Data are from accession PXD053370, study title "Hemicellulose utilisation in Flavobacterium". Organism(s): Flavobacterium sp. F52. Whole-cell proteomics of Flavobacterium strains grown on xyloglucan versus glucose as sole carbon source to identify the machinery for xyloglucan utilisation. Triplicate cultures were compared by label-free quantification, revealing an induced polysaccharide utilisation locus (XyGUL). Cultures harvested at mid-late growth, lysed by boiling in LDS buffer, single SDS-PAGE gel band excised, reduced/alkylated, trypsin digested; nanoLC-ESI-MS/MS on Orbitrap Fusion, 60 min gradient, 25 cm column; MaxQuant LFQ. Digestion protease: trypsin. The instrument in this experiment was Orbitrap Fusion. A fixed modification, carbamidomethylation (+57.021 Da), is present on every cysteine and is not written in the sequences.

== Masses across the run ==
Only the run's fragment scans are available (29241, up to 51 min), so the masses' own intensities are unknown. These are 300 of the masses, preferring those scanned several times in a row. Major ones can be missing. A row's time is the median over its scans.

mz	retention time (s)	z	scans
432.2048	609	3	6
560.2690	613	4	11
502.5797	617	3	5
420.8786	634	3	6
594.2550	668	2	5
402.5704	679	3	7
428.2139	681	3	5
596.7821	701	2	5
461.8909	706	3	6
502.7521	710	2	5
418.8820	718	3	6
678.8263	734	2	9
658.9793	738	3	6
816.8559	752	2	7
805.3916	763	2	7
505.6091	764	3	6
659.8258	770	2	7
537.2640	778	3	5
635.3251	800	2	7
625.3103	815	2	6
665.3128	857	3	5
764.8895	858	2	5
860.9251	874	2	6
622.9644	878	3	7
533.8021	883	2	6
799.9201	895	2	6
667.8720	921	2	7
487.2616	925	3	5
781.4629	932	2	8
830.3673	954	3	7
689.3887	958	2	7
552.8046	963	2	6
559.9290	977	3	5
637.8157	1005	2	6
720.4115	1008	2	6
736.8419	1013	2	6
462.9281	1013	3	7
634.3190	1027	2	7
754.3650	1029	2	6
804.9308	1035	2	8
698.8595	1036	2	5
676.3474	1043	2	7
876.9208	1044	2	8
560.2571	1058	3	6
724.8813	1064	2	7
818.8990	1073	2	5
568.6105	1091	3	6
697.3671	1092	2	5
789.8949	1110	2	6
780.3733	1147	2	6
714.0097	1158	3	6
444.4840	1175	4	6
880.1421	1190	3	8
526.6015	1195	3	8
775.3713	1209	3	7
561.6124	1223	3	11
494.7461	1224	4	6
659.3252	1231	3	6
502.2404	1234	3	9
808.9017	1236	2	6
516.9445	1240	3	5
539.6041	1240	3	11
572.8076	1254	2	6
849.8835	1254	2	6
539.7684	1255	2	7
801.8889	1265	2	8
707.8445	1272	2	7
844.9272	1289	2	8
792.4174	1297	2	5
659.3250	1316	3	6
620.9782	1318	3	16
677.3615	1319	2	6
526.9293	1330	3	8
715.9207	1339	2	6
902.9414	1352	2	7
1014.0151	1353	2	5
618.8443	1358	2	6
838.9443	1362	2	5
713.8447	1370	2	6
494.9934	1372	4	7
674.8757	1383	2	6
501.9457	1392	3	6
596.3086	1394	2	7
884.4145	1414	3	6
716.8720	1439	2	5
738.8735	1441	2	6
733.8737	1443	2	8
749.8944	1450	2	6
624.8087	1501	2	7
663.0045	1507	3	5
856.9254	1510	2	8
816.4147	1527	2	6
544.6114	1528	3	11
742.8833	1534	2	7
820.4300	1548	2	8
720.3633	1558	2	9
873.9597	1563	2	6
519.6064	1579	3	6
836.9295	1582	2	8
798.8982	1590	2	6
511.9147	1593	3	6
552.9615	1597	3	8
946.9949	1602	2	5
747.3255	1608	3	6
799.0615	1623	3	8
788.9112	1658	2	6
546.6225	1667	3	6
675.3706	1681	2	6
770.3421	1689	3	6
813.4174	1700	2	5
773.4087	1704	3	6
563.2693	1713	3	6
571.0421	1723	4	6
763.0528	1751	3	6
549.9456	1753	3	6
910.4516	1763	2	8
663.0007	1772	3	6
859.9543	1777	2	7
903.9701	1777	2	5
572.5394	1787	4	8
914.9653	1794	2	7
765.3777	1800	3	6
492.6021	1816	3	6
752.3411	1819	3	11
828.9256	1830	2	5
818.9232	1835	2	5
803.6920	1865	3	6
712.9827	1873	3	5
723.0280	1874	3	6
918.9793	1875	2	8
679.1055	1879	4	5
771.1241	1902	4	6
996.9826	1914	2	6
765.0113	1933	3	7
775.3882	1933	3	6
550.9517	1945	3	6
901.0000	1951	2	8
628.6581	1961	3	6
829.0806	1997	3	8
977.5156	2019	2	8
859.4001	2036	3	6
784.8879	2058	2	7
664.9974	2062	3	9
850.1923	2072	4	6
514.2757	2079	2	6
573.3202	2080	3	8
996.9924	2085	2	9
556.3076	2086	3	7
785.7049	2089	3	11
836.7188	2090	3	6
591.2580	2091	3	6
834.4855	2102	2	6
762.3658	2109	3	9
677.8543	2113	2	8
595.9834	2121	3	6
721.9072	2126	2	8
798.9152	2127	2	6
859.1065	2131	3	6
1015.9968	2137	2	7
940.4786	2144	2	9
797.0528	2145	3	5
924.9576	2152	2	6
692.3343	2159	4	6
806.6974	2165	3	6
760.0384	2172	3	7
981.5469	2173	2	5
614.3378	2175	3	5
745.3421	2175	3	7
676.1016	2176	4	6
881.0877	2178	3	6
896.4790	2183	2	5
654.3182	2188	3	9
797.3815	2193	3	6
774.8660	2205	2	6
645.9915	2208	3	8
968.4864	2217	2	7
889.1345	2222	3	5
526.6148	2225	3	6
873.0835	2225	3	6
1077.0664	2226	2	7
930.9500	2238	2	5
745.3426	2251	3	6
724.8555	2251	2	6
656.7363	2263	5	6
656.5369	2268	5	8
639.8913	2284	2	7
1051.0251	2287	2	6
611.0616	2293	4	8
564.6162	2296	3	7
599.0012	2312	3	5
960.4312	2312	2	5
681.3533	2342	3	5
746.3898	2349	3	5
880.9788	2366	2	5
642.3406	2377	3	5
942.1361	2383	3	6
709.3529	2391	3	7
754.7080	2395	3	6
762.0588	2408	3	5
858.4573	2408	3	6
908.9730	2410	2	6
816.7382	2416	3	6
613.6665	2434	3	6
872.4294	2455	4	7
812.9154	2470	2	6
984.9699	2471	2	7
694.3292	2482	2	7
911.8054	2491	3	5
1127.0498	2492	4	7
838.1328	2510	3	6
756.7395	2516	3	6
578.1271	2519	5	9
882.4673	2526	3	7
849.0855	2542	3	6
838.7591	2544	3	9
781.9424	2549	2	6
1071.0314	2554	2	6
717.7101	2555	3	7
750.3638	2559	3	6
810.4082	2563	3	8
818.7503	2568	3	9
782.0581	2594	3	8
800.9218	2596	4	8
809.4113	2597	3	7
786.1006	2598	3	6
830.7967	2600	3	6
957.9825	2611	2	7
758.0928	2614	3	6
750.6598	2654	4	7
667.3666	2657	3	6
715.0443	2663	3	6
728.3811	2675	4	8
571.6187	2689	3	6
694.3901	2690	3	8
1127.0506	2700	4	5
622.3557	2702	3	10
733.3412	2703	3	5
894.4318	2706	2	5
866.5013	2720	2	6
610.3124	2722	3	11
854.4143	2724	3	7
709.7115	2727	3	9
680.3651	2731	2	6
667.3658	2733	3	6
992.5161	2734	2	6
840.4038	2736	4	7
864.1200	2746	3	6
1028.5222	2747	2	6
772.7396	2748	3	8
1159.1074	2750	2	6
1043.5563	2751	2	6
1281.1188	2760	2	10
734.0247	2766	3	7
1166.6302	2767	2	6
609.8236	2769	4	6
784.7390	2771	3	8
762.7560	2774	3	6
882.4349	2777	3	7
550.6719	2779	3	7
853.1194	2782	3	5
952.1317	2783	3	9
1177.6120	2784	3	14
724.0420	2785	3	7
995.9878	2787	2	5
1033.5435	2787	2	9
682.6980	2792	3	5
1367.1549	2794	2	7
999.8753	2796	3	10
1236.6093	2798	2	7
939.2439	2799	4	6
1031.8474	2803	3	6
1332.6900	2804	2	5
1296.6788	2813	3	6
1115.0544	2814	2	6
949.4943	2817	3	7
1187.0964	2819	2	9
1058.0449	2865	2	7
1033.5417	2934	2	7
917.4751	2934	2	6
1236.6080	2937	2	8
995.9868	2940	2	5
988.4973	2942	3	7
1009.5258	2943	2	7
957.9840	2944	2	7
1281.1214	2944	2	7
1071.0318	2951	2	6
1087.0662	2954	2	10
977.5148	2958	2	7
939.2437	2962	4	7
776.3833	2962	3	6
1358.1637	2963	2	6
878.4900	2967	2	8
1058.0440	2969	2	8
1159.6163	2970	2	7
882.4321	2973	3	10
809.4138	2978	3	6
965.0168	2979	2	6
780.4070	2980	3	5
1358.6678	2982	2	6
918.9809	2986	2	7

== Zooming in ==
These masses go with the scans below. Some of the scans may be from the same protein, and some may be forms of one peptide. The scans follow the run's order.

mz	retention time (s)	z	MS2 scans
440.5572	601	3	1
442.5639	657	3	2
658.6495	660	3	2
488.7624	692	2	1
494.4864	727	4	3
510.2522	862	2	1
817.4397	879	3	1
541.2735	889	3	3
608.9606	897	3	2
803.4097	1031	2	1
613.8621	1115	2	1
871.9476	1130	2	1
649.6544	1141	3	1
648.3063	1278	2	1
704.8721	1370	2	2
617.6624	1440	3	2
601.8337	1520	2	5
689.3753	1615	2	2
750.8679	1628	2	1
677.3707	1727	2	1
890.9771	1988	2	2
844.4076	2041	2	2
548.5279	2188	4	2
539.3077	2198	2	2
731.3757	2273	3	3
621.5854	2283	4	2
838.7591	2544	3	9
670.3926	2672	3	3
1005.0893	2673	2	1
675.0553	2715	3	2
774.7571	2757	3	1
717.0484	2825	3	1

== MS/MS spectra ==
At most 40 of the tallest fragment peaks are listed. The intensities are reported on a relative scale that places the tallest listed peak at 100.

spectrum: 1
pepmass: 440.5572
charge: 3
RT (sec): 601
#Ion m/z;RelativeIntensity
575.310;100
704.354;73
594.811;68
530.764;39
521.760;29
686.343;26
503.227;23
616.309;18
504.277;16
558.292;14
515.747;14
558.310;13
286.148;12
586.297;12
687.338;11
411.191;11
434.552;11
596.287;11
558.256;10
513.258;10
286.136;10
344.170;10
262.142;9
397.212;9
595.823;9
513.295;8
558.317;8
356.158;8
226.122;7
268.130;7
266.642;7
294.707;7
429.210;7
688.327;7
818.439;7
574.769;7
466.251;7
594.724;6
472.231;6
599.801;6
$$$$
Fragment assignments:
| m/z | ion |
|---|---|
| 262.142 | y2 +DK |
| 504.277 | y4 +NK |
| 575.310 | y5 +A |
| 704.354 | y6 +E |
| 530.764 | y9++ +ENI |
| 594.811 | y10++ +K |
| 503.227 | b4 |
| 616.309 | b5 +I |
| 558.292 | y5-NH3 |
| 686.343 | y6-H2O |
| 344.170 | y6-NH3++ |
| 521.760 | y9-H2O++ |
| 586.297 | y10-NH3++ |
| 434.552 | precursor-H2O+++ |
| 429.210 | internal ANKD |
Assignment: MKENIEANKDK [99%]

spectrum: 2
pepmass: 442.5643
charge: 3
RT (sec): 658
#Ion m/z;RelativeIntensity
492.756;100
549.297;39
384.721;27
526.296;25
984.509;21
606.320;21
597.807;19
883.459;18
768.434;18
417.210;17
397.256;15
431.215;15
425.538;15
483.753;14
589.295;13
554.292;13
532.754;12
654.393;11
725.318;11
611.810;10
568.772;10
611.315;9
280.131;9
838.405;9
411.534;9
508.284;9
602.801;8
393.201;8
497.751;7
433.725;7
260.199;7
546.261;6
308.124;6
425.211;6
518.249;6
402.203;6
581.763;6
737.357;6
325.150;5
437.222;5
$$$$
Fragment assignments:
| m/z | ion |
|---|---|
| 260.199 | y2 +LK |
| 397.256 | y3 +H |
| 526.296 | y4 +E |
| 654.393 | y5 +K |
| 768.434 | y6 +N |
| 384.721 | y6++ |
| 883.459 | y7 +D |
| 984.509 | y8 +T |
| 492.756 | y8++ |
| 549.297 | y9++ +I |
| 606.320 | y10++ +N |
| 508.284 | y4-H2O |
| 433.725 | y7-NH3++ |
| 483.753 | y8-H2O++ |
| 597.807 | y10-NH3++ |
| 325.150 | b3-NH3 |
| 425.211 | b4-H2O |
Assignment: NNITDNKEHLK [99%]

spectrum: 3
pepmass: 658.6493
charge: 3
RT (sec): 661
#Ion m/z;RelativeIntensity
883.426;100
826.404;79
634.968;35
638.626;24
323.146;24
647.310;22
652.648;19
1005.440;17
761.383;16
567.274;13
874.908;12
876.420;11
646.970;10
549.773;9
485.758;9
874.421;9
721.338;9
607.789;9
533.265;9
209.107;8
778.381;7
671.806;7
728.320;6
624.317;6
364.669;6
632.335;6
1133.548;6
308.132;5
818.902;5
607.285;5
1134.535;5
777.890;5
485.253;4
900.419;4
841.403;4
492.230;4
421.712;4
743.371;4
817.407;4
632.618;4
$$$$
Fragment assignments:
| m/z | ion |
|---|---|
| 533.265 | y4 |
| 632.335 | y5 +V |
| 761.383 | y6 +E |
| 876.420 | y7 +D |
| 1005.440 | y8 +E |
| 1133.548 | y9 +K |
| 567.274 | y9++ |
| 777.890 | y13++ |
| 826.404 | y14++ +P |
| 883.426 | y15++ +N |
| 634.968 | y16+++ +H |
| 209.107 | b2 +AH |
| 323.146 | b3 +N |
| 728.320 | b7 |
| 364.669 | b7++ |
| 841.403 | b8 +L |
| 485.253 | b9++ +K |
| 549.773 | b10++ +E |
| 607.285 | b11++ +D |
| 671.806 | b12++ +E |
| 721.338 | b13++ +V |
| 900.419 | b16++ +TQE |
| 743.371 | y6-H2O |
| 817.407 | y14-H2O++ |
| 874.421 | y15-H2O++ |
| 874.908 | y15-NH3++ |
| 652.648 | precursor-H2O+++ |
Assignment: AHNPNGHLKEDEVTQER [99%]

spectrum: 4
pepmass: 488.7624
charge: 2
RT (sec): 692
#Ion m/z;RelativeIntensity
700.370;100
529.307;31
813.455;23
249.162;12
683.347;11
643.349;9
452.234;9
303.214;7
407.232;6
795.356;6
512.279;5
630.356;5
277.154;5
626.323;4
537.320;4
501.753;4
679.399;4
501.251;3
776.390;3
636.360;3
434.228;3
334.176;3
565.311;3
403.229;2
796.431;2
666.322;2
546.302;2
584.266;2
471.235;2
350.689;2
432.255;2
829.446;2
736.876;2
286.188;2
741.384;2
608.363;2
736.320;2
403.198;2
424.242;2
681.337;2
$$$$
Fragment assignments:
| m/z | ion |
|---|---|
| 303.214 | y2 +KR |
| 432.255 | y3 +E |
| 529.307 | y4 +P |
| 643.349 | y5 +N |
| 700.370 | y6 +G |
| 350.689 | y6++ |
| 813.455 | y7 +L |
| 407.232 | y7++ |
| 277.154 | b2 +YL |
| 334.176 | b3 +G |
| 286.188 | y2-NH3 |
| 512.279 | y4-NH3 |
| 626.323 | y5-NH3 |
| 683.347 | y6-NH3 |
| 796.431 | y7-NH3 |
| 249.162 | a2 |
Assignment: YLGNPEKR [85%]; YIGNPEKR [15%]
These differ only by I and L, which have the same mass.

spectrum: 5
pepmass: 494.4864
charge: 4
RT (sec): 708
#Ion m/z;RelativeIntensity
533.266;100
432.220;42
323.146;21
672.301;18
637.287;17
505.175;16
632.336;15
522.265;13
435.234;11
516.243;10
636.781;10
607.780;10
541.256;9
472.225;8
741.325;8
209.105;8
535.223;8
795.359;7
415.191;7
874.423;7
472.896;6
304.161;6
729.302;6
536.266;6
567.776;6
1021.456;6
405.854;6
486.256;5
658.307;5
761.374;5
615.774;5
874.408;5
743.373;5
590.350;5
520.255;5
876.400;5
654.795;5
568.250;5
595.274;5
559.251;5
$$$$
Against scan 3, the neutral mass is about 0.99 Da heavier. Recurring here: scan 3's b2, b3, y4, y5, y6 and y7. Shifted by that mass, divided by the ion's charge: that scan's b7 to 729.302, b11++ to 607.780, b12++ to 672.301.
Fragment assignments:
| m/z | ion |
|---|---|
| 304.161 | y2 +ER |
| 432.220 | y3 +Q |
| 533.266 | y4 +T |
| 632.336 | y5 +V |
| 761.374 | y6 +E |
| 876.400 | y7 +D |
| 209.105 | b2 +AH |
| 323.146 | b3 +N |
| 535.223 | b5 +PN(deam) |
| 729.302 | b7 +GH |
| 607.780 | b11++ |
| 672.301 | b12++ +E |
| 415.191 | y3-NH3 |
| 516.243 | y4-NH3 |
| 743.373 | y6-H2O |
| 541.256 | b10-H2O++ |
| 486.256 | internal LKED |
Assignment: AHNPN(deam)GHLKEDEVTQER [95%]

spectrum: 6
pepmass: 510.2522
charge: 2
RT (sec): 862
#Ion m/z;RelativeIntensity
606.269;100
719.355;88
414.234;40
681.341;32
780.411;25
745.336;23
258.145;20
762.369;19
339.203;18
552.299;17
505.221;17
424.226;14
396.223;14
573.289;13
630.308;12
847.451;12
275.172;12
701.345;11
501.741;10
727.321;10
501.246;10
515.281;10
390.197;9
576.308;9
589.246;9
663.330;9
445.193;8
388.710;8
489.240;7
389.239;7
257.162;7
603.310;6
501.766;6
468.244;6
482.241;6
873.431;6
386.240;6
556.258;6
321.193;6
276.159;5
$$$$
Fragment assignments:
| m/z | ion |
|---|---|
| 276.159 | y2 +EK |
| 390.197 | y3 +N |
| 762.369 | y6 +KDE |
| 258.145 | b2 +KE |
| 386.240 | b3 +K |
| 630.308 | b5 +DE |
| 745.336 | y6-NH3 |
| 727.321 | b6-NH3 |
| 501.246 | precursor-H2O++ |
| 501.741 | precursor-NH3++ |
Assignment: KEKDENEK [85%]; another sequence or form [15%]

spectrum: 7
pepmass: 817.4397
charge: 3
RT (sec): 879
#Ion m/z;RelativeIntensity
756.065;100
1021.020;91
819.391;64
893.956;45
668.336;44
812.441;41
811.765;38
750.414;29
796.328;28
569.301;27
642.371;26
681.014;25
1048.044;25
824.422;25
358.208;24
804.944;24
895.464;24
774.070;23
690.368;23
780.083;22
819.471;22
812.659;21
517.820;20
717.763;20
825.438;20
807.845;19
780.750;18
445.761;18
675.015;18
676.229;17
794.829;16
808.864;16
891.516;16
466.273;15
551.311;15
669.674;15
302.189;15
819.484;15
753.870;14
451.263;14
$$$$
Fragment assignments:
| m/z | ion |
|---|---|
| 358.208 | y3 +PNK |
| 569.301 | y5 +PN |
| 824.422 | y8 +PGT |
| 895.464 | y9 +A |
| 668.336 | y14++ |
| 1021.020 | y22++ |
| 756.065 | y24+++ +PK |
| 819.471 | b9 |
| 445.761 | b10++ +A |
| 642.371 | b14++ |
| 804.944 | b18-H2O++ |
| 811.765 | precursor-NH3+++ |
| 451.263 | internal PGAPK |
Assignment: IAPKPGTPGAPKPATGNAPGTPNPNK [90%]

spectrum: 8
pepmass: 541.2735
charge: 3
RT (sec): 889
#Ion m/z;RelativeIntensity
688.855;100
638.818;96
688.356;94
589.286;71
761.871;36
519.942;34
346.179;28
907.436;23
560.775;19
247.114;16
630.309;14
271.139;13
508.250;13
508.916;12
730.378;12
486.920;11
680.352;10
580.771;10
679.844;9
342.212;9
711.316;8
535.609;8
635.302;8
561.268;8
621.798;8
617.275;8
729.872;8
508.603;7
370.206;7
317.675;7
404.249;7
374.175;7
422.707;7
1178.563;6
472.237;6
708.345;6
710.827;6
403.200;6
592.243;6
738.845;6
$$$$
Fragment assignments:
| m/z | ion |
|---|---|
| 404.249 | y4 |
| 907.436 | y8 |
| 560.775 | y10++ +NV |
| 589.286 | y11++ +G |
| 638.818 | y12++ +V |
| 688.356 | y13++ +V |
| 761.871 | y14++ +M(ox) |
| 508.250 | y14+++ |
| 247.114 | b2 +VM(ox) |
| 346.179 | b3 +V |
| 580.771 | y11-NH3++ |
| 630.309 | y12-NH3++ |
| 679.844 | y13-NH3++ |
| 729.872 | y14-CH4SO++ |
| 519.942 | precursor-CH4SO+++ |
| 271.139 | internal VGN |
| 370.206 | internal VVGN |
| 403.200 | internal M(ox)VVG |
| 688.855 | y13++ isotope |
| 730.378 | y14-CH4SO++ isotope |
Assignment: VM(ox)VVGNVDNHHLSGK [99%]

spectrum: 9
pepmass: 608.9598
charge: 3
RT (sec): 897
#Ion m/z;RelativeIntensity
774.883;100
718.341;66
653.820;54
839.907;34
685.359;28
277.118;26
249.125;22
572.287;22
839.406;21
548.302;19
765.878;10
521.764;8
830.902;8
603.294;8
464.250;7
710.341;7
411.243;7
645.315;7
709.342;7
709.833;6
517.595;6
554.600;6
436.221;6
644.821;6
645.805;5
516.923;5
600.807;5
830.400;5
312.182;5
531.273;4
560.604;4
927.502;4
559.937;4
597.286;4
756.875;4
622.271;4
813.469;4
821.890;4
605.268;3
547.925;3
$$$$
Fragment assignments:
| m/z | ion |
|---|---|
| 312.182 | y2 +HR |
| 411.243 | y3 +V |
| 548.302 | y4 +H |
| 685.359 | y5 +H |
| 813.469 | y6 +K |
| 927.502 | y7 +N |
| 464.250 | y7++ |
| 521.764 | y8++ +D |
| 572.287 | y9++ +T |
| 653.820 | y10++ +Y |
| 718.341 | y11++ +E |
| 774.883 | y12++ +L |
| 516.923 | y12+++ |
| 839.406 | y13++ +E |
| 559.937 | y13+++ |
| 277.118 | b2 +FE |
| 531.273 | y4-NH3 |
| 644.821 | y10-H2O++ |
| 645.315 | y10-NH3++ |
| 709.342 | y11-H2O++ |
| 709.833 | y11-NH3++ |
| 765.878 | y12-H2O++ |
| 830.400 | y13-H2O++ |
| 830.902 | y13-NH3++ |
| 249.125 | a2 |
| 603.294 | precursor-NH3+++ |
| 710.341 | y11-NH3++ isotope |
| 839.907 | y13++ isotope |
Assignment: FELEYTDNKHHVHR [99%]

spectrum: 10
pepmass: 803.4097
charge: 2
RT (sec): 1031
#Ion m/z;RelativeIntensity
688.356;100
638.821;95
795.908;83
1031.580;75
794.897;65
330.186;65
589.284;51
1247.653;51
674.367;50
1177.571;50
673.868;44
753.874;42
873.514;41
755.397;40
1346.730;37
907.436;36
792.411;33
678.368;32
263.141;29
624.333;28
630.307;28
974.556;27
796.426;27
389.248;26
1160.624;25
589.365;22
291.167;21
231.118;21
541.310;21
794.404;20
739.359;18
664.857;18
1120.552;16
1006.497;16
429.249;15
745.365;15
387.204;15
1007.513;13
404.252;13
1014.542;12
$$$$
Relative to scan 8, the neutral mass is about 15.99 Da lighter. Recurring here: that scan's y4, y8, y11++, y12++ and y13++. Moved by the same mass, divided by the ion's charge: that scan's b2 to 231.118, b3 to 330.186, y14++ to 753.874.
Fragment assignments:
| m/z | ion |
|---|---|
| 291.167 | y3 +SGK |
| 404.252 | y4 +L |
| 541.310 | y5 +H |
| 678.368 | y6 +H |
| 792.411 | y7 +N |
| 907.436 | y8 +D |
| 1006.497 | y9 +V |
| 1120.552 | y10 +N |
| 1177.571 | y11 +G |
| 589.284 | y11++ |
| 638.821 | y12++ +V |
| 688.356 | y13++ +V |
| 753.874 | y14++ +M |
| 231.118 | b2 +VM |
| 330.186 | b3 +V |
| 429.249 | b4 +V |
| 630.307 | y12-NH3++ |
| 745.365 | y14-NH3++ |
| 794.404 | precursor-H2O++ |
| 794.897 | precursor-NH3++ |
| 387.204 | internal MVVG |
Assignment: VMVVGNVDNHHLSGK [99%]

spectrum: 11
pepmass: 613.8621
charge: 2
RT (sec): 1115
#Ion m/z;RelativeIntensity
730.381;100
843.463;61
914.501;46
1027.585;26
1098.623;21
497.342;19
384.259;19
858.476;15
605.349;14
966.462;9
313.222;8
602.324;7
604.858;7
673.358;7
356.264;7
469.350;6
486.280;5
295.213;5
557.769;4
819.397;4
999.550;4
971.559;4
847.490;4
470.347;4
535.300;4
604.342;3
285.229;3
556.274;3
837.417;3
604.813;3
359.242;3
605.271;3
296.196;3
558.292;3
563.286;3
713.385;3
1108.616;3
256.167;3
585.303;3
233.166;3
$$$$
Fragment assignments:
| m/z | ion |
|---|---|
| 359.242 | y3 +AIR |
| 602.324 | y5 +NE |
| 673.358 | y6 +A |
| 730.381 | y7 +G |
| 843.463 | y8 +I |
| 914.501 | y9 +A |
| 1027.585 | y10 +L |
| 1098.623 | y11 +A |
| 313.222 | b3 +KAL |
| 384.259 | b4 +A |
| 497.342 | b5 +I |
| 295.213 | b3-H2O |
| 296.196 | b3-NH3 |
| 285.229 | a3 |
| 356.264 | a4 |
| 469.350 | a5 |
| 604.858 | precursor-H2O++ |
| 605.349 | precursor-NH3++ |
| 256.167 | internal ALA |
Assignment: KALAIGANEAIR [99%]

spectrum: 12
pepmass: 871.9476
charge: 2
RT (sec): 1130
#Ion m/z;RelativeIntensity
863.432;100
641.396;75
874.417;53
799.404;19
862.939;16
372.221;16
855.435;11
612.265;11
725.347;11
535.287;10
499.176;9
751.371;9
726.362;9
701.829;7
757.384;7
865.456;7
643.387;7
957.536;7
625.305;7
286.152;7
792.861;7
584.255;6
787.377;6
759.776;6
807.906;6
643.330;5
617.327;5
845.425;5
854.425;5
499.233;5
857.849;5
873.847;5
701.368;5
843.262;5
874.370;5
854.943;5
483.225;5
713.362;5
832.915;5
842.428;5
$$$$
Fragment assignments:
| m/z | ion |
|---|---|
| 372.221 | y3 +PQK |
| 535.287 | y4 +Y |
| 787.377 | y6 +HD |
| 701.829 | y11++ |
| 751.371 | y12++ +V |
| 807.906 | y13++ +L |
| 617.327 | b5 |
| 799.404 | y13-NH3++ |
| 713.362 | b6-H2O |
| 726.362 | b12-NH3++ |
| 862.939 | precursor-H2O++ |
| 863.432 | precursor-NH3++ |
Assignment: QLVFENPKHDYPQK [99%]

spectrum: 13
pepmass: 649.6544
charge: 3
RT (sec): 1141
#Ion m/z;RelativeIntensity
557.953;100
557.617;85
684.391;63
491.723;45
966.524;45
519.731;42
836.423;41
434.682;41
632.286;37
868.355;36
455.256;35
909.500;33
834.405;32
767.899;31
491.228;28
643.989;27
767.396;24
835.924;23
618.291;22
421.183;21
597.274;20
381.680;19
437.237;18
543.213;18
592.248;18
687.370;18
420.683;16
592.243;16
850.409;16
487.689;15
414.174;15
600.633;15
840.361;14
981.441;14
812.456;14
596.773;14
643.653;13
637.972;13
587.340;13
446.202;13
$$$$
Fragment assignments:
| m/z | ion |
|---|---|
| 587.340 | y5 |
| 684.391 | y6 +P |
| 812.456 | y8 +GA |
| 909.500 | y9 +P |
| 455.256 | y9++ |
| 966.524 | y10 +G |
| 767.396 | y15++ |
| 835.924 | y16++ +H |
| 557.617 | y16+++ |
| 600.633 | y17+++ +E |
| 414.174 | b3 +FEH |
| 543.213 | b4 +E |
| 868.355 | b7 +TSH |
| 434.682 | b7++ |
| 981.441 | b8 +I |
| 491.228 | b8++ |
| 519.731 | b9++ +G |
| 596.773 | b11++ +PG |
| 632.286 | b12++ +A |
| 850.409 | b16++ |
| 840.361 | a7 |
| 643.653 | precursor-H2O+++ |
| 643.989 | precursor-NH3+++ |
| 437.237 | internal PPIE |
| 557.953 | y16+++ isotope |
| 597.274 | b11++ isotope |
| 767.899 | y15++ isotope |
| 836.423 | y16++ isotope |
Assignment: FEHETSHIGPGAPPIETK [99%]

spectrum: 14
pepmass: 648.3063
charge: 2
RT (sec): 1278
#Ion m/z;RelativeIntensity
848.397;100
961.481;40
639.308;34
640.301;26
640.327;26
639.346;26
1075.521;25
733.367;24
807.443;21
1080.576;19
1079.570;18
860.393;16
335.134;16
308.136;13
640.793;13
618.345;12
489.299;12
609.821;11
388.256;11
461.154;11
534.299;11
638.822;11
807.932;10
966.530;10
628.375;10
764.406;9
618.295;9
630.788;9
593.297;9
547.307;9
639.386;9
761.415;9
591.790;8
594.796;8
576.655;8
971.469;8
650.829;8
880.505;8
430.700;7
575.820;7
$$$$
Fragment assignments:
| m/z | ion |
|---|---|
| 388.256 | y3 +IQK |
| 489.299 | y4 +T |
| 618.345 | y5 +E |
| 733.367 | y6 +D |
| 848.397 | y7 +D |
| 961.481 | y8 +L |
| 1075.521 | y9 +N |
| 335.134 | b3 +GYN |
| 639.308 | precursor-H2O++ |
Assignment: GYNLDDETIQK [99%]

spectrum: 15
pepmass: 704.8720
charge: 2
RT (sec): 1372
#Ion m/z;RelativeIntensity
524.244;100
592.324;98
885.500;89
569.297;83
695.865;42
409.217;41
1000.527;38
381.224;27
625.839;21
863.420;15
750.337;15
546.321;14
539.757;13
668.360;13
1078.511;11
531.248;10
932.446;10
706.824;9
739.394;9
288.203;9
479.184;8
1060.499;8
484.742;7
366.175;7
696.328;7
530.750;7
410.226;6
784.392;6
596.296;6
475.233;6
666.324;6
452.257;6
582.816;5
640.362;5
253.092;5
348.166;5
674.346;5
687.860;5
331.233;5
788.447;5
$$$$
Fragment assignments:
| m/z | ion |
|---|---|
| 331.233 | y3 +LAK |
| 546.321 | y5 +SQ |
| 788.447 | y7 +EI |
| 885.500 | y8 +P |
| 1000.527 | y9 +D |
| 569.297 | y10++ +H |
| 625.839 | y11++ +L |
| 409.217 | b4 |
| 524.244 | b5 +D |
| 750.337 | b7 +PE |
| 863.420 | b8 +I |
| 1078.511 | b10 +SQ |
| 539.757 | b10++ |
| 596.296 | b11++ +L |
| 932.446 | b9-H2O |
| 1060.499 | b10-H2O |
| 530.750 | b10-H2O++ |
| 531.248 | b10-NH3++ |
| 381.224 | a4 |
| 695.865 | precursor-H2O++ |
| 253.092 | internal HD |
| 366.175 | internal LHD |
| 479.184 | internal HDPE |
| 668.360 | internal PEISQL |
Assignment: ASLHDPEISQLAK [99%]

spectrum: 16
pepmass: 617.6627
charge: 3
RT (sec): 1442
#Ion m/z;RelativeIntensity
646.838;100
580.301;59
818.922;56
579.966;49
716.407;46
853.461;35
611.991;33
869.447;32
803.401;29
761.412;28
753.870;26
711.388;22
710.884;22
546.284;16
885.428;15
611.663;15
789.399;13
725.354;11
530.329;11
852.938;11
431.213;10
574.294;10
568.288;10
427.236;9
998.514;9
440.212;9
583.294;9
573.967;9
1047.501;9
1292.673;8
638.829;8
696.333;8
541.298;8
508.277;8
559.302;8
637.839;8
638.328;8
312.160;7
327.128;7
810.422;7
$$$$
Fragment assignments:
| m/z | ion |
|---|---|
| 530.329 | y5 |
| 716.407 | y6 +W |
| 853.461 | y7 +H |
| 427.236 | y7++ |
| 1292.673 | y11 |
| 646.838 | y11++ |
| 710.884 | y12++ +K |
| 761.412 | y13++ +T |
| 818.922 | y14++ +D |
| 546.284 | y14+++ |
| 869.447 | y15++ +T |
| 579.966 | y15+++ |
| 431.213 | b4 |
| 559.302 | b5 +K |
| 885.428 | b8 +PDN |
| 998.514 | b9 +I |
| 568.288 | b10++ +H |
| 725.354 | b12++ +WQ |
| 753.870 | b13++ +G |
| 803.401 | b14++ +V |
| 852.938 | b15++ +V |
| 637.839 | y11-H2O++ |
| 638.328 | y11-NH3++ |
| 541.298 | b5-H2O |
| 611.663 | precursor-H2O+++ |
| 611.991 | precursor-NH3+++ |
| 327.128 | internal PDN |
| 440.212 | internal PDNI |
| 580.301 | y15+++ isotope |
| 638.829 | y11-NH3++ isotope |
| 711.388 | y12++ isotope |
Assignment: LTDTKPDNIHWQGVVK [70%]; LTDTKPDNLHWQGVVK [30%]
These differ only by I and L, which have the same mass.

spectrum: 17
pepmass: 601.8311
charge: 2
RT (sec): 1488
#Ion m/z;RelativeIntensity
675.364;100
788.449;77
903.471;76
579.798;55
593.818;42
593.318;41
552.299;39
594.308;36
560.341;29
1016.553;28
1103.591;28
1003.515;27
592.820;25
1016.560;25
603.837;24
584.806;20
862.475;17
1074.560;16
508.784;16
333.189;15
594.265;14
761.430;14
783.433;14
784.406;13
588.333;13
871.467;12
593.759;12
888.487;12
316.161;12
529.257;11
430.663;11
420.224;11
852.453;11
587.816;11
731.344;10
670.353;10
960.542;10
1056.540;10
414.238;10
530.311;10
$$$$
Fragment assignments:
| m/z | ion |
|---|---|
| 333.189 | y2 +WK |
| 420.224 | y3 +S |
| 888.487 | y7 |
| 1003.515 | y8 +D |
| 1074.560 | y9 +A |
| 670.353 | b6 |
| 783.433 | b7 +L |
| 1056.540 | b9 +SW |
| 316.161 | y2-NH3 |
| 871.467 | y7-NH3 |
| 529.257 | y9-NH3++ |
| 852.453 | b8-H2O |
| 592.820 | precursor-H2O++ |
| 593.318 | precursor-NH3++ |
| 593.818 | precursor-NH3++ isotope |
Assignment: KADQLNLSWK [98%]
Likely co-fragmented peptide: VSLDLDGKLDK [z=2] - y5 560.341, y6 675.364, y7 788.449, y8 903.471, y9 1016.560, y10 1103.591

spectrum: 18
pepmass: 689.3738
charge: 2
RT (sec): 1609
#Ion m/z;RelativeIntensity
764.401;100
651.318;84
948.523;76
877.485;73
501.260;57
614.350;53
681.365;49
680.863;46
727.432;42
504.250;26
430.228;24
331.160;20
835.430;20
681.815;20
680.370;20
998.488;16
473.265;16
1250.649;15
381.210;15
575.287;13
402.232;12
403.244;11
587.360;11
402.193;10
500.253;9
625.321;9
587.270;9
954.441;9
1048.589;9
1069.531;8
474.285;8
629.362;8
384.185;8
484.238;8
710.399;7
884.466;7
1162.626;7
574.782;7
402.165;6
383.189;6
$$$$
Fragment assignments:
| m/z | ion |
|---|---|
| 504.250 | y5 |
| 651.318 | y6 +F |
| 764.401 | y7 +I |
| 877.485 | y8 +I |
| 948.523 | y9 +A |
| 1162.626 | y11 +DV |
| 331.160 | b3 +KSD |
| 430.228 | b4 +V |
| 501.260 | b5 +A |
| 614.350 | b6 +I |
| 727.432 | b7 +I |
| 484.238 | b5-NH3 |
| 710.399 | b7-NH3 |
| 402.232 | a4 |
| 680.370 | precursor-H2O++ |
| 680.863 | precursor-NH3++ |
| 681.365 | precursor-NH3++ isotope |
Assignment: KSDVAIIFAGSNR [99%]

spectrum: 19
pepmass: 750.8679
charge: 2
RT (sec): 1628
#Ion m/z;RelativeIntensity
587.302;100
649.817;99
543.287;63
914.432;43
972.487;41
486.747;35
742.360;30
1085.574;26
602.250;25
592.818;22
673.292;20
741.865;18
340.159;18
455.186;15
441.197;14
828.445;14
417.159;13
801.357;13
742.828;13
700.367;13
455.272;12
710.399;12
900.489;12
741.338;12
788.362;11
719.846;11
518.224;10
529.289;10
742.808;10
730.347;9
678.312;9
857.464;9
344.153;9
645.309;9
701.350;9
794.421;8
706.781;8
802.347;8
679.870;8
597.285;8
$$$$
Fragment assignments:
| m/z | ion |
|---|---|
| 587.302 | y5 |
| 828.445 | y7 +QI |
| 649.817 | y11++ |
| 340.159 | b3 +TTH |
| 455.186 | b4 +D |
| 602.250 | b5 +F |
| 673.292 | b6 +A |
| 801.357 | b7 +Q |
| 914.432 | b8 +I |
| 741.865 | precursor-H2O++ |
| 742.360 | precursor-NH3++ |
| 441.197 | internal PDID |
Assignment: TTHDFAQIPDIDK [99%]

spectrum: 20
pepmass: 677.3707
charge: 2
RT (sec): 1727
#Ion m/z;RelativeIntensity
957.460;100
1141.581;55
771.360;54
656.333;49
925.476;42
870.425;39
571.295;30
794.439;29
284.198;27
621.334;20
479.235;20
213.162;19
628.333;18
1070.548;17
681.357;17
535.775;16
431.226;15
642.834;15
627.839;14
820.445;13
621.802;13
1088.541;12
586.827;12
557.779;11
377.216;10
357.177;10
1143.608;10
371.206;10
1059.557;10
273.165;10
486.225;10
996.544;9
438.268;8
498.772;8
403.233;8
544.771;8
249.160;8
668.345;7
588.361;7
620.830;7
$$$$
Fragment assignments:
| m/z | ion |
|---|---|
| 371.206 | y3 +SHK |
| 486.225 | y4 +D |
| 656.333 | y6 +GL |
| 771.360 | y7 +D |
| 870.425 | y8 +V |
| 957.460 | y9 +S |
| 479.235 | y9++ |
| 1070.548 | y10 +L |
| 535.775 | y10++ |
| 1141.581 | y11 +A |
| 571.295 | y11++ |
| 627.839 | y12++ +I |
| 213.162 | b2 +VI |
| 284.198 | b3 +A |
Assignment: VIALSVDGLDSHK [99%]

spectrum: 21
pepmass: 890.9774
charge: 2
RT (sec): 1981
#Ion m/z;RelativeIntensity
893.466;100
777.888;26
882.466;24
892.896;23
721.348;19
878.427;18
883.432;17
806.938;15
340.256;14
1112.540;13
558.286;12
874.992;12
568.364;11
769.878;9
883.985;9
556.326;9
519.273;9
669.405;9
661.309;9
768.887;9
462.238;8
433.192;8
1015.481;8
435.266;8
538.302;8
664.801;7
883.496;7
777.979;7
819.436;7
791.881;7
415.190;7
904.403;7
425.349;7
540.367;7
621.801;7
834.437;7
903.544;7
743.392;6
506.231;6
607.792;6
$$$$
Fragment assignments:
| m/z | ion |
|---|---|
| 878.427 | y7 |
| 1015.481 | y8 +H |
| 1112.540 | y9 +P |
| 664.801 | y11++ +DT |
| 721.348 | y12++ +L |
| 777.888 | y13++ +I |
| 834.437 | y14++ +I |
| 340.256 | b3 +LII |
| 568.364 | b5 +LD |
| 669.405 | b6 +T |
| 903.544 | b8 +PH |
| 768.887 | y13-H2O++ |
| 882.466 | precursor-NH3++ |
Assignment: LIILDTPHPDENIYK [99%]

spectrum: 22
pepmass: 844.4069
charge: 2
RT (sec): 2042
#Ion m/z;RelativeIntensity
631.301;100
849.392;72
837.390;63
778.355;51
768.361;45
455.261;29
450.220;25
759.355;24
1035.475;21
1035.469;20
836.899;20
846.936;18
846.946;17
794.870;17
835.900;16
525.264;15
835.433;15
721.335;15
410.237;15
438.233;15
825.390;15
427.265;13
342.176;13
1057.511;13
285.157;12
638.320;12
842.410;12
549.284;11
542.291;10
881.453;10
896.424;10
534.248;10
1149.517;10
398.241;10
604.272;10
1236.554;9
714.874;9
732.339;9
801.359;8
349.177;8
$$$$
Fragment assignments:
| m/z | ion |
|---|---|
| 349.177 | y3 +SDK |
| 534.248 | y5 +NA |
| 631.301 | y6 +P |
| 768.361 | y7 +H |
| 881.453 | y8 +L |
| 759.355 | y13++ |
| 794.870 | y14++ +A |
| 285.157 | b3 +VAN |
| 398.241 | b4 +L |
| 1057.511 | b9 |
| 835.900 | precursor-NH3++ |
Assignment: VANLYDMLHPNASDK [99%]

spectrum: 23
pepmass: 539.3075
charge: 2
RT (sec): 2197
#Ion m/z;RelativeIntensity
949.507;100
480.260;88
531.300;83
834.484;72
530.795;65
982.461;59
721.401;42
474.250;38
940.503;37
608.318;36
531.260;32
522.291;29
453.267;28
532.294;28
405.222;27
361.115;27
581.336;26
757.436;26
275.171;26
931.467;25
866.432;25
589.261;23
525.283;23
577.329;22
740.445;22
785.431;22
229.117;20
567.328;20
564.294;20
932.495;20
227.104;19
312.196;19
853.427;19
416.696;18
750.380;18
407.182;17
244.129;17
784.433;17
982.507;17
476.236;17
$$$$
Fragment assignments:
| m/z | ion |
|---|---|
| 480.260 | y3 +WFK |
| 608.318 | y4 +Q |
| 721.401 | y5 +L |
| 834.484 | y6 +I |
| 949.507 | y7 +D |
| 244.129 | b2 +KD |
| 784.433 | b6 |
| 932.495 | y7-NH3 |
| 227.104 | b2-NH3 |
| 453.267 | b4-NH3 |
| 530.795 | precursor-NH3++ |
| 229.117 | internal DI |
| 531.300 | precursor-NH3++ isotope |
Assignment: KDILQWFK [99%]

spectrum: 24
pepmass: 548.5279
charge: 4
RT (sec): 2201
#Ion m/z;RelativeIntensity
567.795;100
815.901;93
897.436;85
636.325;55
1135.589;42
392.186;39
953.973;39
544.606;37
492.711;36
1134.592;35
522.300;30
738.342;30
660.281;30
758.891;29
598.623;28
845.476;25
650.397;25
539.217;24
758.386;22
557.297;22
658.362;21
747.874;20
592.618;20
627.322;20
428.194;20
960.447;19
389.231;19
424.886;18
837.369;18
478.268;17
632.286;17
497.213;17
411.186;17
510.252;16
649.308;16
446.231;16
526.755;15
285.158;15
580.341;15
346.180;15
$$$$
Fragment assignments:
| m/z | ion |
|---|---|
| 522.300 | y4 |
| 650.397 | y5 +K |
| 1134.592 | y10 |
| 567.795 | y10++ |
| 636.325 | y11++ +H |
| 758.386 | y13++ +ML |
| 815.901 | y14++ +D |
| 897.436 | y15++ +Y |
| 598.623 | y15+++ |
| 953.973 | y16++ +L |
| 285.158 | b3 +VAN |
| 627.322 | y11-H2O++ |
| 497.213 | internal DMLH |
| 758.891 | y13++ isotope |
| 1135.589 | y10 isotope |
Assignment: VANLYDMLHPNASDKFTVR [90%]

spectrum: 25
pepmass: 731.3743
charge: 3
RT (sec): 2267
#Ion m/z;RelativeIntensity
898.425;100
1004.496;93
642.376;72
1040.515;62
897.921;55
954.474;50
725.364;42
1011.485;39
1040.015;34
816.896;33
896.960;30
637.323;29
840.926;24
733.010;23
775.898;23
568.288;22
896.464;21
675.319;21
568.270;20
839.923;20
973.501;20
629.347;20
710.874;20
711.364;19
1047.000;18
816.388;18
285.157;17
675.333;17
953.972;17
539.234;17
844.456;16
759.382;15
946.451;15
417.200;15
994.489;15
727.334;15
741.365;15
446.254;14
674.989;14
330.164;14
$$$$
Fragment assignments:
| m/z | ion |
|---|---|
| 446.254 | y4 |
| 642.376 | y6 +PV |
| 844.456 | y8 +AM |
| 973.501 | y9 +E |
| 629.347 | y12++ +GKV |
| 710.874 | y13++ +Y |
| 839.923 | y15++ +EE |
| 896.464 | y16++ +L |
| 953.972 | y17++ +D |
| 1004.496 | y18++ +T |
| 1040.015 | y19++ +A |
| 725.364 | precursor-H2O+++ |
| 330.164 | internal TDL |
| 896.960 | y16++ isotope |
| 1040.515 | y19++ isotope |
Assignment: LATDLEEYGKVEAMPVLEGK [99%]

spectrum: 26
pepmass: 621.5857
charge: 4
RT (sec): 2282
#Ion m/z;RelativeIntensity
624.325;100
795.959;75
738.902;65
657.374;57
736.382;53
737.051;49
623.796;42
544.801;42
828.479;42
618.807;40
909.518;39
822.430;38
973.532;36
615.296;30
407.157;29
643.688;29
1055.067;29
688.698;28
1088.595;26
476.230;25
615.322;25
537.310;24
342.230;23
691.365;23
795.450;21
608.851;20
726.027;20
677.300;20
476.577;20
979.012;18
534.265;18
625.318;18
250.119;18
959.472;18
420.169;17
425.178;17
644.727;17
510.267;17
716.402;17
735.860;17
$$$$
Fragment assignments:
| m/z | ion |
|---|---|
| 828.479 | y7 |
| 1088.595 | y9 +PY |
| 544.801 | y9++ |
| 608.851 | y10++ +K |
| 657.374 | y11++ +P |
| 738.902 | y12++ +Y |
| 795.450 | y13++ +L |
| 973.532 | y16++ +ENI |
| 1055.067 | y17++ +Y |
| 407.157 | internal NYE |
| 425.178 | internal FNY |
Assignment: LFNYENILYPKPYPVVKEEK [90%]

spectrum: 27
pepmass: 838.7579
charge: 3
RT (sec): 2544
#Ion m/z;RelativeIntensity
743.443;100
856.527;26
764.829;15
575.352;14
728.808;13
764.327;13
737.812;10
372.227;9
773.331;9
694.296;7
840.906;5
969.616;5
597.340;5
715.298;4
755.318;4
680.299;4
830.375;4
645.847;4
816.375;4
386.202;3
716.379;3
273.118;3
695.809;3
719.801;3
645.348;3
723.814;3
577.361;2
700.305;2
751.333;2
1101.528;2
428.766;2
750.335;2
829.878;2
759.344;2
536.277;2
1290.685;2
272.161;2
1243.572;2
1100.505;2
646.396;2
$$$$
Fragment assignments: no assignments
Assignment: no peptide assigned
Several fragments fit a peptide of similar m/z: TLVFNHDSWDNGSAIIPAPAFLK [z=3] - y5 575.352, y6 646.396, y7 743.443, y8 856.527, y9 969.616

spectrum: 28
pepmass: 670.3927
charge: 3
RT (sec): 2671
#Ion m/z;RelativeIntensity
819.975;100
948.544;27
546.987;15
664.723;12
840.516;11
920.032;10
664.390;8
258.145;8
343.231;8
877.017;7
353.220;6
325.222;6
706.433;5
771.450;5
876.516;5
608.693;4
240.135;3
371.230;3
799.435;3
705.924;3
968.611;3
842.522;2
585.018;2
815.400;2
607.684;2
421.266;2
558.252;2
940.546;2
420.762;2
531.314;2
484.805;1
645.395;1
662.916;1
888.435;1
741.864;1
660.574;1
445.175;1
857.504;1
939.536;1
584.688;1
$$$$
Fragment assignments:
| m/z | ion |
|---|---|
| 531.314 | y5 |
| 840.516 | y8 +PVI |
| 420.762 | y8++ |
| 968.611 | y9 +K |
| 484.805 | y9++ |
| 705.924 | y13++ |
| 771.450 | y14++ +M |
| 819.975 | y15++ +P |
| 876.516 | y16++ +L |
| 920.032 | y17++ +S |
| 948.544 | y18++ +G |
| 258.145 | b3 +LGS |
| 371.230 | b4 +L |
| 815.400 | b8 |
| 939.536 | y18-H2O++ |
| 240.135 | b3-H2O |
| 353.220 | b4-H2O |
| 343.231 | a4 |
| 664.390 | precursor-H2O+++ |
| 664.723 | precursor-NH3+++ |
| 325.222 | internal KPV |
| 445.175 | internal PMSE |
| 877.017 | y16++ isotope |
Assignment: LGSLPMSEILKPVIALAEK [99%]

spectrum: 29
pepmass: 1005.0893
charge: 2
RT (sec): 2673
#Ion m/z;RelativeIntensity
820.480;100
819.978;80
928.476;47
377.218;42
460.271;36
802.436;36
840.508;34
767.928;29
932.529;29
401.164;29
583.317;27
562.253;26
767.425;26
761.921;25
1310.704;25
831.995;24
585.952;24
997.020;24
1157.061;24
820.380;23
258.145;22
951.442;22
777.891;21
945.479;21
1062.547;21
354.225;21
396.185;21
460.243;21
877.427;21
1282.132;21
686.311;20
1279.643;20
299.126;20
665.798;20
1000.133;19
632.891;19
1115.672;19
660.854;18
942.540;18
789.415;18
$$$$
Same neutral mass as scan 28, at another charge and at about the same time. Shared peaks include scan 28's b3, y8 and y15++.
Fragment assignments:
| m/z | ion |
|---|---|
| 460.271 | y4 |
| 840.508 | y8 |
| 819.978 | y15++ |
| 258.145 | b3 +LGS |
| 928.476 | b9 |
| 831.995 | b16++ |
| 820.480 | y15++ isotope |
Assignment: LGSLPMSEILKPVIALAEK [90%]

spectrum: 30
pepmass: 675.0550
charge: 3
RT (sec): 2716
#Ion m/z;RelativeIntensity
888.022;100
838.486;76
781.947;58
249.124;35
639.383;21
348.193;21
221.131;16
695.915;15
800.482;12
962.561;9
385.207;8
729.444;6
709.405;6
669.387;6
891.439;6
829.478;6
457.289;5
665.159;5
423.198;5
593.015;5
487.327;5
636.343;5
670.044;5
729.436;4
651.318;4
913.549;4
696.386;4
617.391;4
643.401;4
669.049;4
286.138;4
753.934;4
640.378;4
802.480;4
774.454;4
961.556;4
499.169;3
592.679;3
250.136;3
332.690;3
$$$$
Fragment assignments:
| m/z | ion |
|---|---|
| 487.327 | y4 |
| 729.444 | y6 +LE |
| 800.482 | y7 +A |
| 457.289 | y8++ +L |
| 639.383 | y12++ |
| 695.915 | y13++ +I |
| 781.947 | y15++ +GD |
| 838.486 | y16++ +I |
| 888.022 | y17++ +V |
| 961.556 | y18++ +F |
| 249.124 | b2 +TF |
| 348.193 | b3 +V |
| 829.478 | y16-H2O++ |
| 221.131 | a2 |
| 669.049 | precursor-H2O+++ |
| 669.387 | precursor-NH3+++ |
| 286.138 | internal IGD |
| 385.207 | internal VIGD |
| 423.198 | internal GDIH |
Assignment: TFVIGDIHGGLLALEQVLK [99%]

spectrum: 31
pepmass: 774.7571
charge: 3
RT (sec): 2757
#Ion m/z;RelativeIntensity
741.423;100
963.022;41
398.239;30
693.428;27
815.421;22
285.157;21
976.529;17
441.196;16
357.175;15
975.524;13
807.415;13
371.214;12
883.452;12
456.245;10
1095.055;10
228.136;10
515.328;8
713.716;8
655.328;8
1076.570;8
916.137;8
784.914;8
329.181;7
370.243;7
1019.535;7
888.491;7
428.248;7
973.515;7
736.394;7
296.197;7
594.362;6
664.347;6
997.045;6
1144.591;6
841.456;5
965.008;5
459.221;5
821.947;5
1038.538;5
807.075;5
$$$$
Fragment assignments:
| m/z | ion |
|---|---|
| 515.328 | y5 |
| 741.423 | y7 +PE |
| 371.214 | y7++ |
| 888.491 | y8 +F |
| 975.524 | y9 +S |
| 1076.570 | y10 +T |
| 815.421 | y15++ |
| 963.022 | y18++ +PVV |
| 228.136 | b2 +NL |
| 285.157 | b3 +G |
| 398.239 | b4 +I |
| 594.362 | b6 +PV |
| 693.428 | b7 +V |
| 370.243 | a4 |
| 296.197 | internal PVV |
| 441.196 | internal PVED |
| 655.328 | internal PVEDIT |
Assignment: NLGIPVVPVEDITSFPEILGGR [90%]

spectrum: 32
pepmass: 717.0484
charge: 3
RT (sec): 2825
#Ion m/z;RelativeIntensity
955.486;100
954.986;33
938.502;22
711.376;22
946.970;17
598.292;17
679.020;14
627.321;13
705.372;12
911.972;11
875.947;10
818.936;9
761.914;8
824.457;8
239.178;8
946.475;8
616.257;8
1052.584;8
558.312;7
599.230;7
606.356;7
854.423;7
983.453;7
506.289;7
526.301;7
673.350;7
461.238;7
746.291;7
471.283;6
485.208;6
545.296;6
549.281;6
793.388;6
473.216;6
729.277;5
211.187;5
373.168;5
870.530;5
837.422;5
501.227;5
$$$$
Fragment assignments:
| m/z | ion |
|---|---|
| 461.238 | y4 |
| 598.292 | y5 +H |
| 711.376 | y6 +L |
| 824.457 | y7 +L |
| 938.502 | y8 +N |
| 526.301 | y9++ +I |
| 875.947 | y15++ |
| 854.423 | b8 |
| 983.453 | b9 +E |
Assignment: LVSPDNIDELINLLHNEAK via the M+2 peak [50%]; LVSPDNLDELINLLHNEAK via the M+2 peak [50%]
These differ only by I and L, which have the same mass.

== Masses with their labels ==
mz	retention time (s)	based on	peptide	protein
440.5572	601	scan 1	MKENIEANKDK	-
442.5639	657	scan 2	NNITDNKEHLK	purH
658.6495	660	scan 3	AHNPNGHLKEDEVTQER	-
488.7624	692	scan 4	YLGNPEKR	Putative auto-transporter adhesin head GIN domain-containing protein (A0AAC9D344)
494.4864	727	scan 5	AHNPN(deam)GHLKEDEVTQER	-
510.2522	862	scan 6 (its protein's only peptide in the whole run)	KEKDENEK	histidine kinase (A0A444W4H4) (rests on one peptide)
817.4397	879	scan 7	IAPKPGTPGAPKPATGNAPGTPNPNK	-
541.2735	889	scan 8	VM(ox)VVGNVDNHHLSGK	-
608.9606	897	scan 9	FELEYTDNKHHVHR	-
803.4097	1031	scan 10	VMVVGNVDNHHLSGK	-
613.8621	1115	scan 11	KALAIGANEAIR	Electron transfer flavoprotein subunit beta (A0A444W318)
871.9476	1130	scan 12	QLVFENPKHDYPQK	-
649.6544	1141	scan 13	FEHETSHIGPGAPPIETK	-
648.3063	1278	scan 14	GYNLDDETIQK	-
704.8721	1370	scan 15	ASLHDPEISQLAK	-
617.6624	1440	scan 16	LTDTKPDNIHWQGVVK (I or L uncertain)	pncB2
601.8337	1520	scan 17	KADQLNLSWK	-
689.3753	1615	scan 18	KSDVAIIFAGSNR	-
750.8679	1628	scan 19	TTHDFAQIPDIDK	-
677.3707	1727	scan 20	VIALSVDGLDSHK	Alkyl hydroperoxide reductase subunit AhpC (Peroxiredoxin) (A0ABY0LVU8)
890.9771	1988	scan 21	LIILDTPHPDENIYK	-
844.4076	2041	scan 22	VANLYDMLHPNASDK	Alkyl hydroperoxide reductase subunit AhpC (Peroxiredoxin) (A0ABY0LVU8)
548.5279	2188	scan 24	VANLYDMLHPNASDKFTVR	Alkyl hydroperoxide reductase subunit AhpC (Peroxiredoxin) (A0ABY0LVU8)
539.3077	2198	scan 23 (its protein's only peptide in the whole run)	KDILQWFK	Helicase conserved C-terminal domain-containing protein (A0A1G5FUM6) (rests on one peptide)
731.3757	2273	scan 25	LATDLEEYGKVEAMPVLEGK	-
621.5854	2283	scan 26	LFNYENILYPKPYPVVKEEK	-
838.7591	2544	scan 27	not assigned	-
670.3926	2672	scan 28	LGSLPMSEILKPVIALAEK	-
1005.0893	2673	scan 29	LGSLPMSEILKPVIALAEK	-
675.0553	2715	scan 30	TFVIGDIHGGLLALEQVLK	-
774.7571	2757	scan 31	NLGIPVVPVEDITSFPEILGGR	purH
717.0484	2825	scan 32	LVSPDNIDELINLLHNEAK via the M+2 peak (I or L uncertain)	a variant or close relative of Electron transfer flavoprotein subunit beta (A0A444W318)

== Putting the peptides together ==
- Scans 2 and 31: 2 peptides of Bifunctional purine biosynthesis protein PurH (purH, A0AAC9CYR3, Flavobacterium anhuiense). These scans cover residues 55-76 and 380-390 of its 517 residues.
- Scans 11 and 32: 2 peptides of Electron transfer flavoprotein subunit beta (NU08_1075, A0A444W318, Flavobacterium anhuiense) or of its close relatives.
- Scans 20, 22 and 24: 3 peptides of Alkyl hydroperoxide reductase subunit AhpC (Peroxiredoxin) (SAMN02927916_3043, A0ABY0LVU8, Flavobacterium anhuiense). These scans cover residues 67-79 and 105-123 of its 212 residues.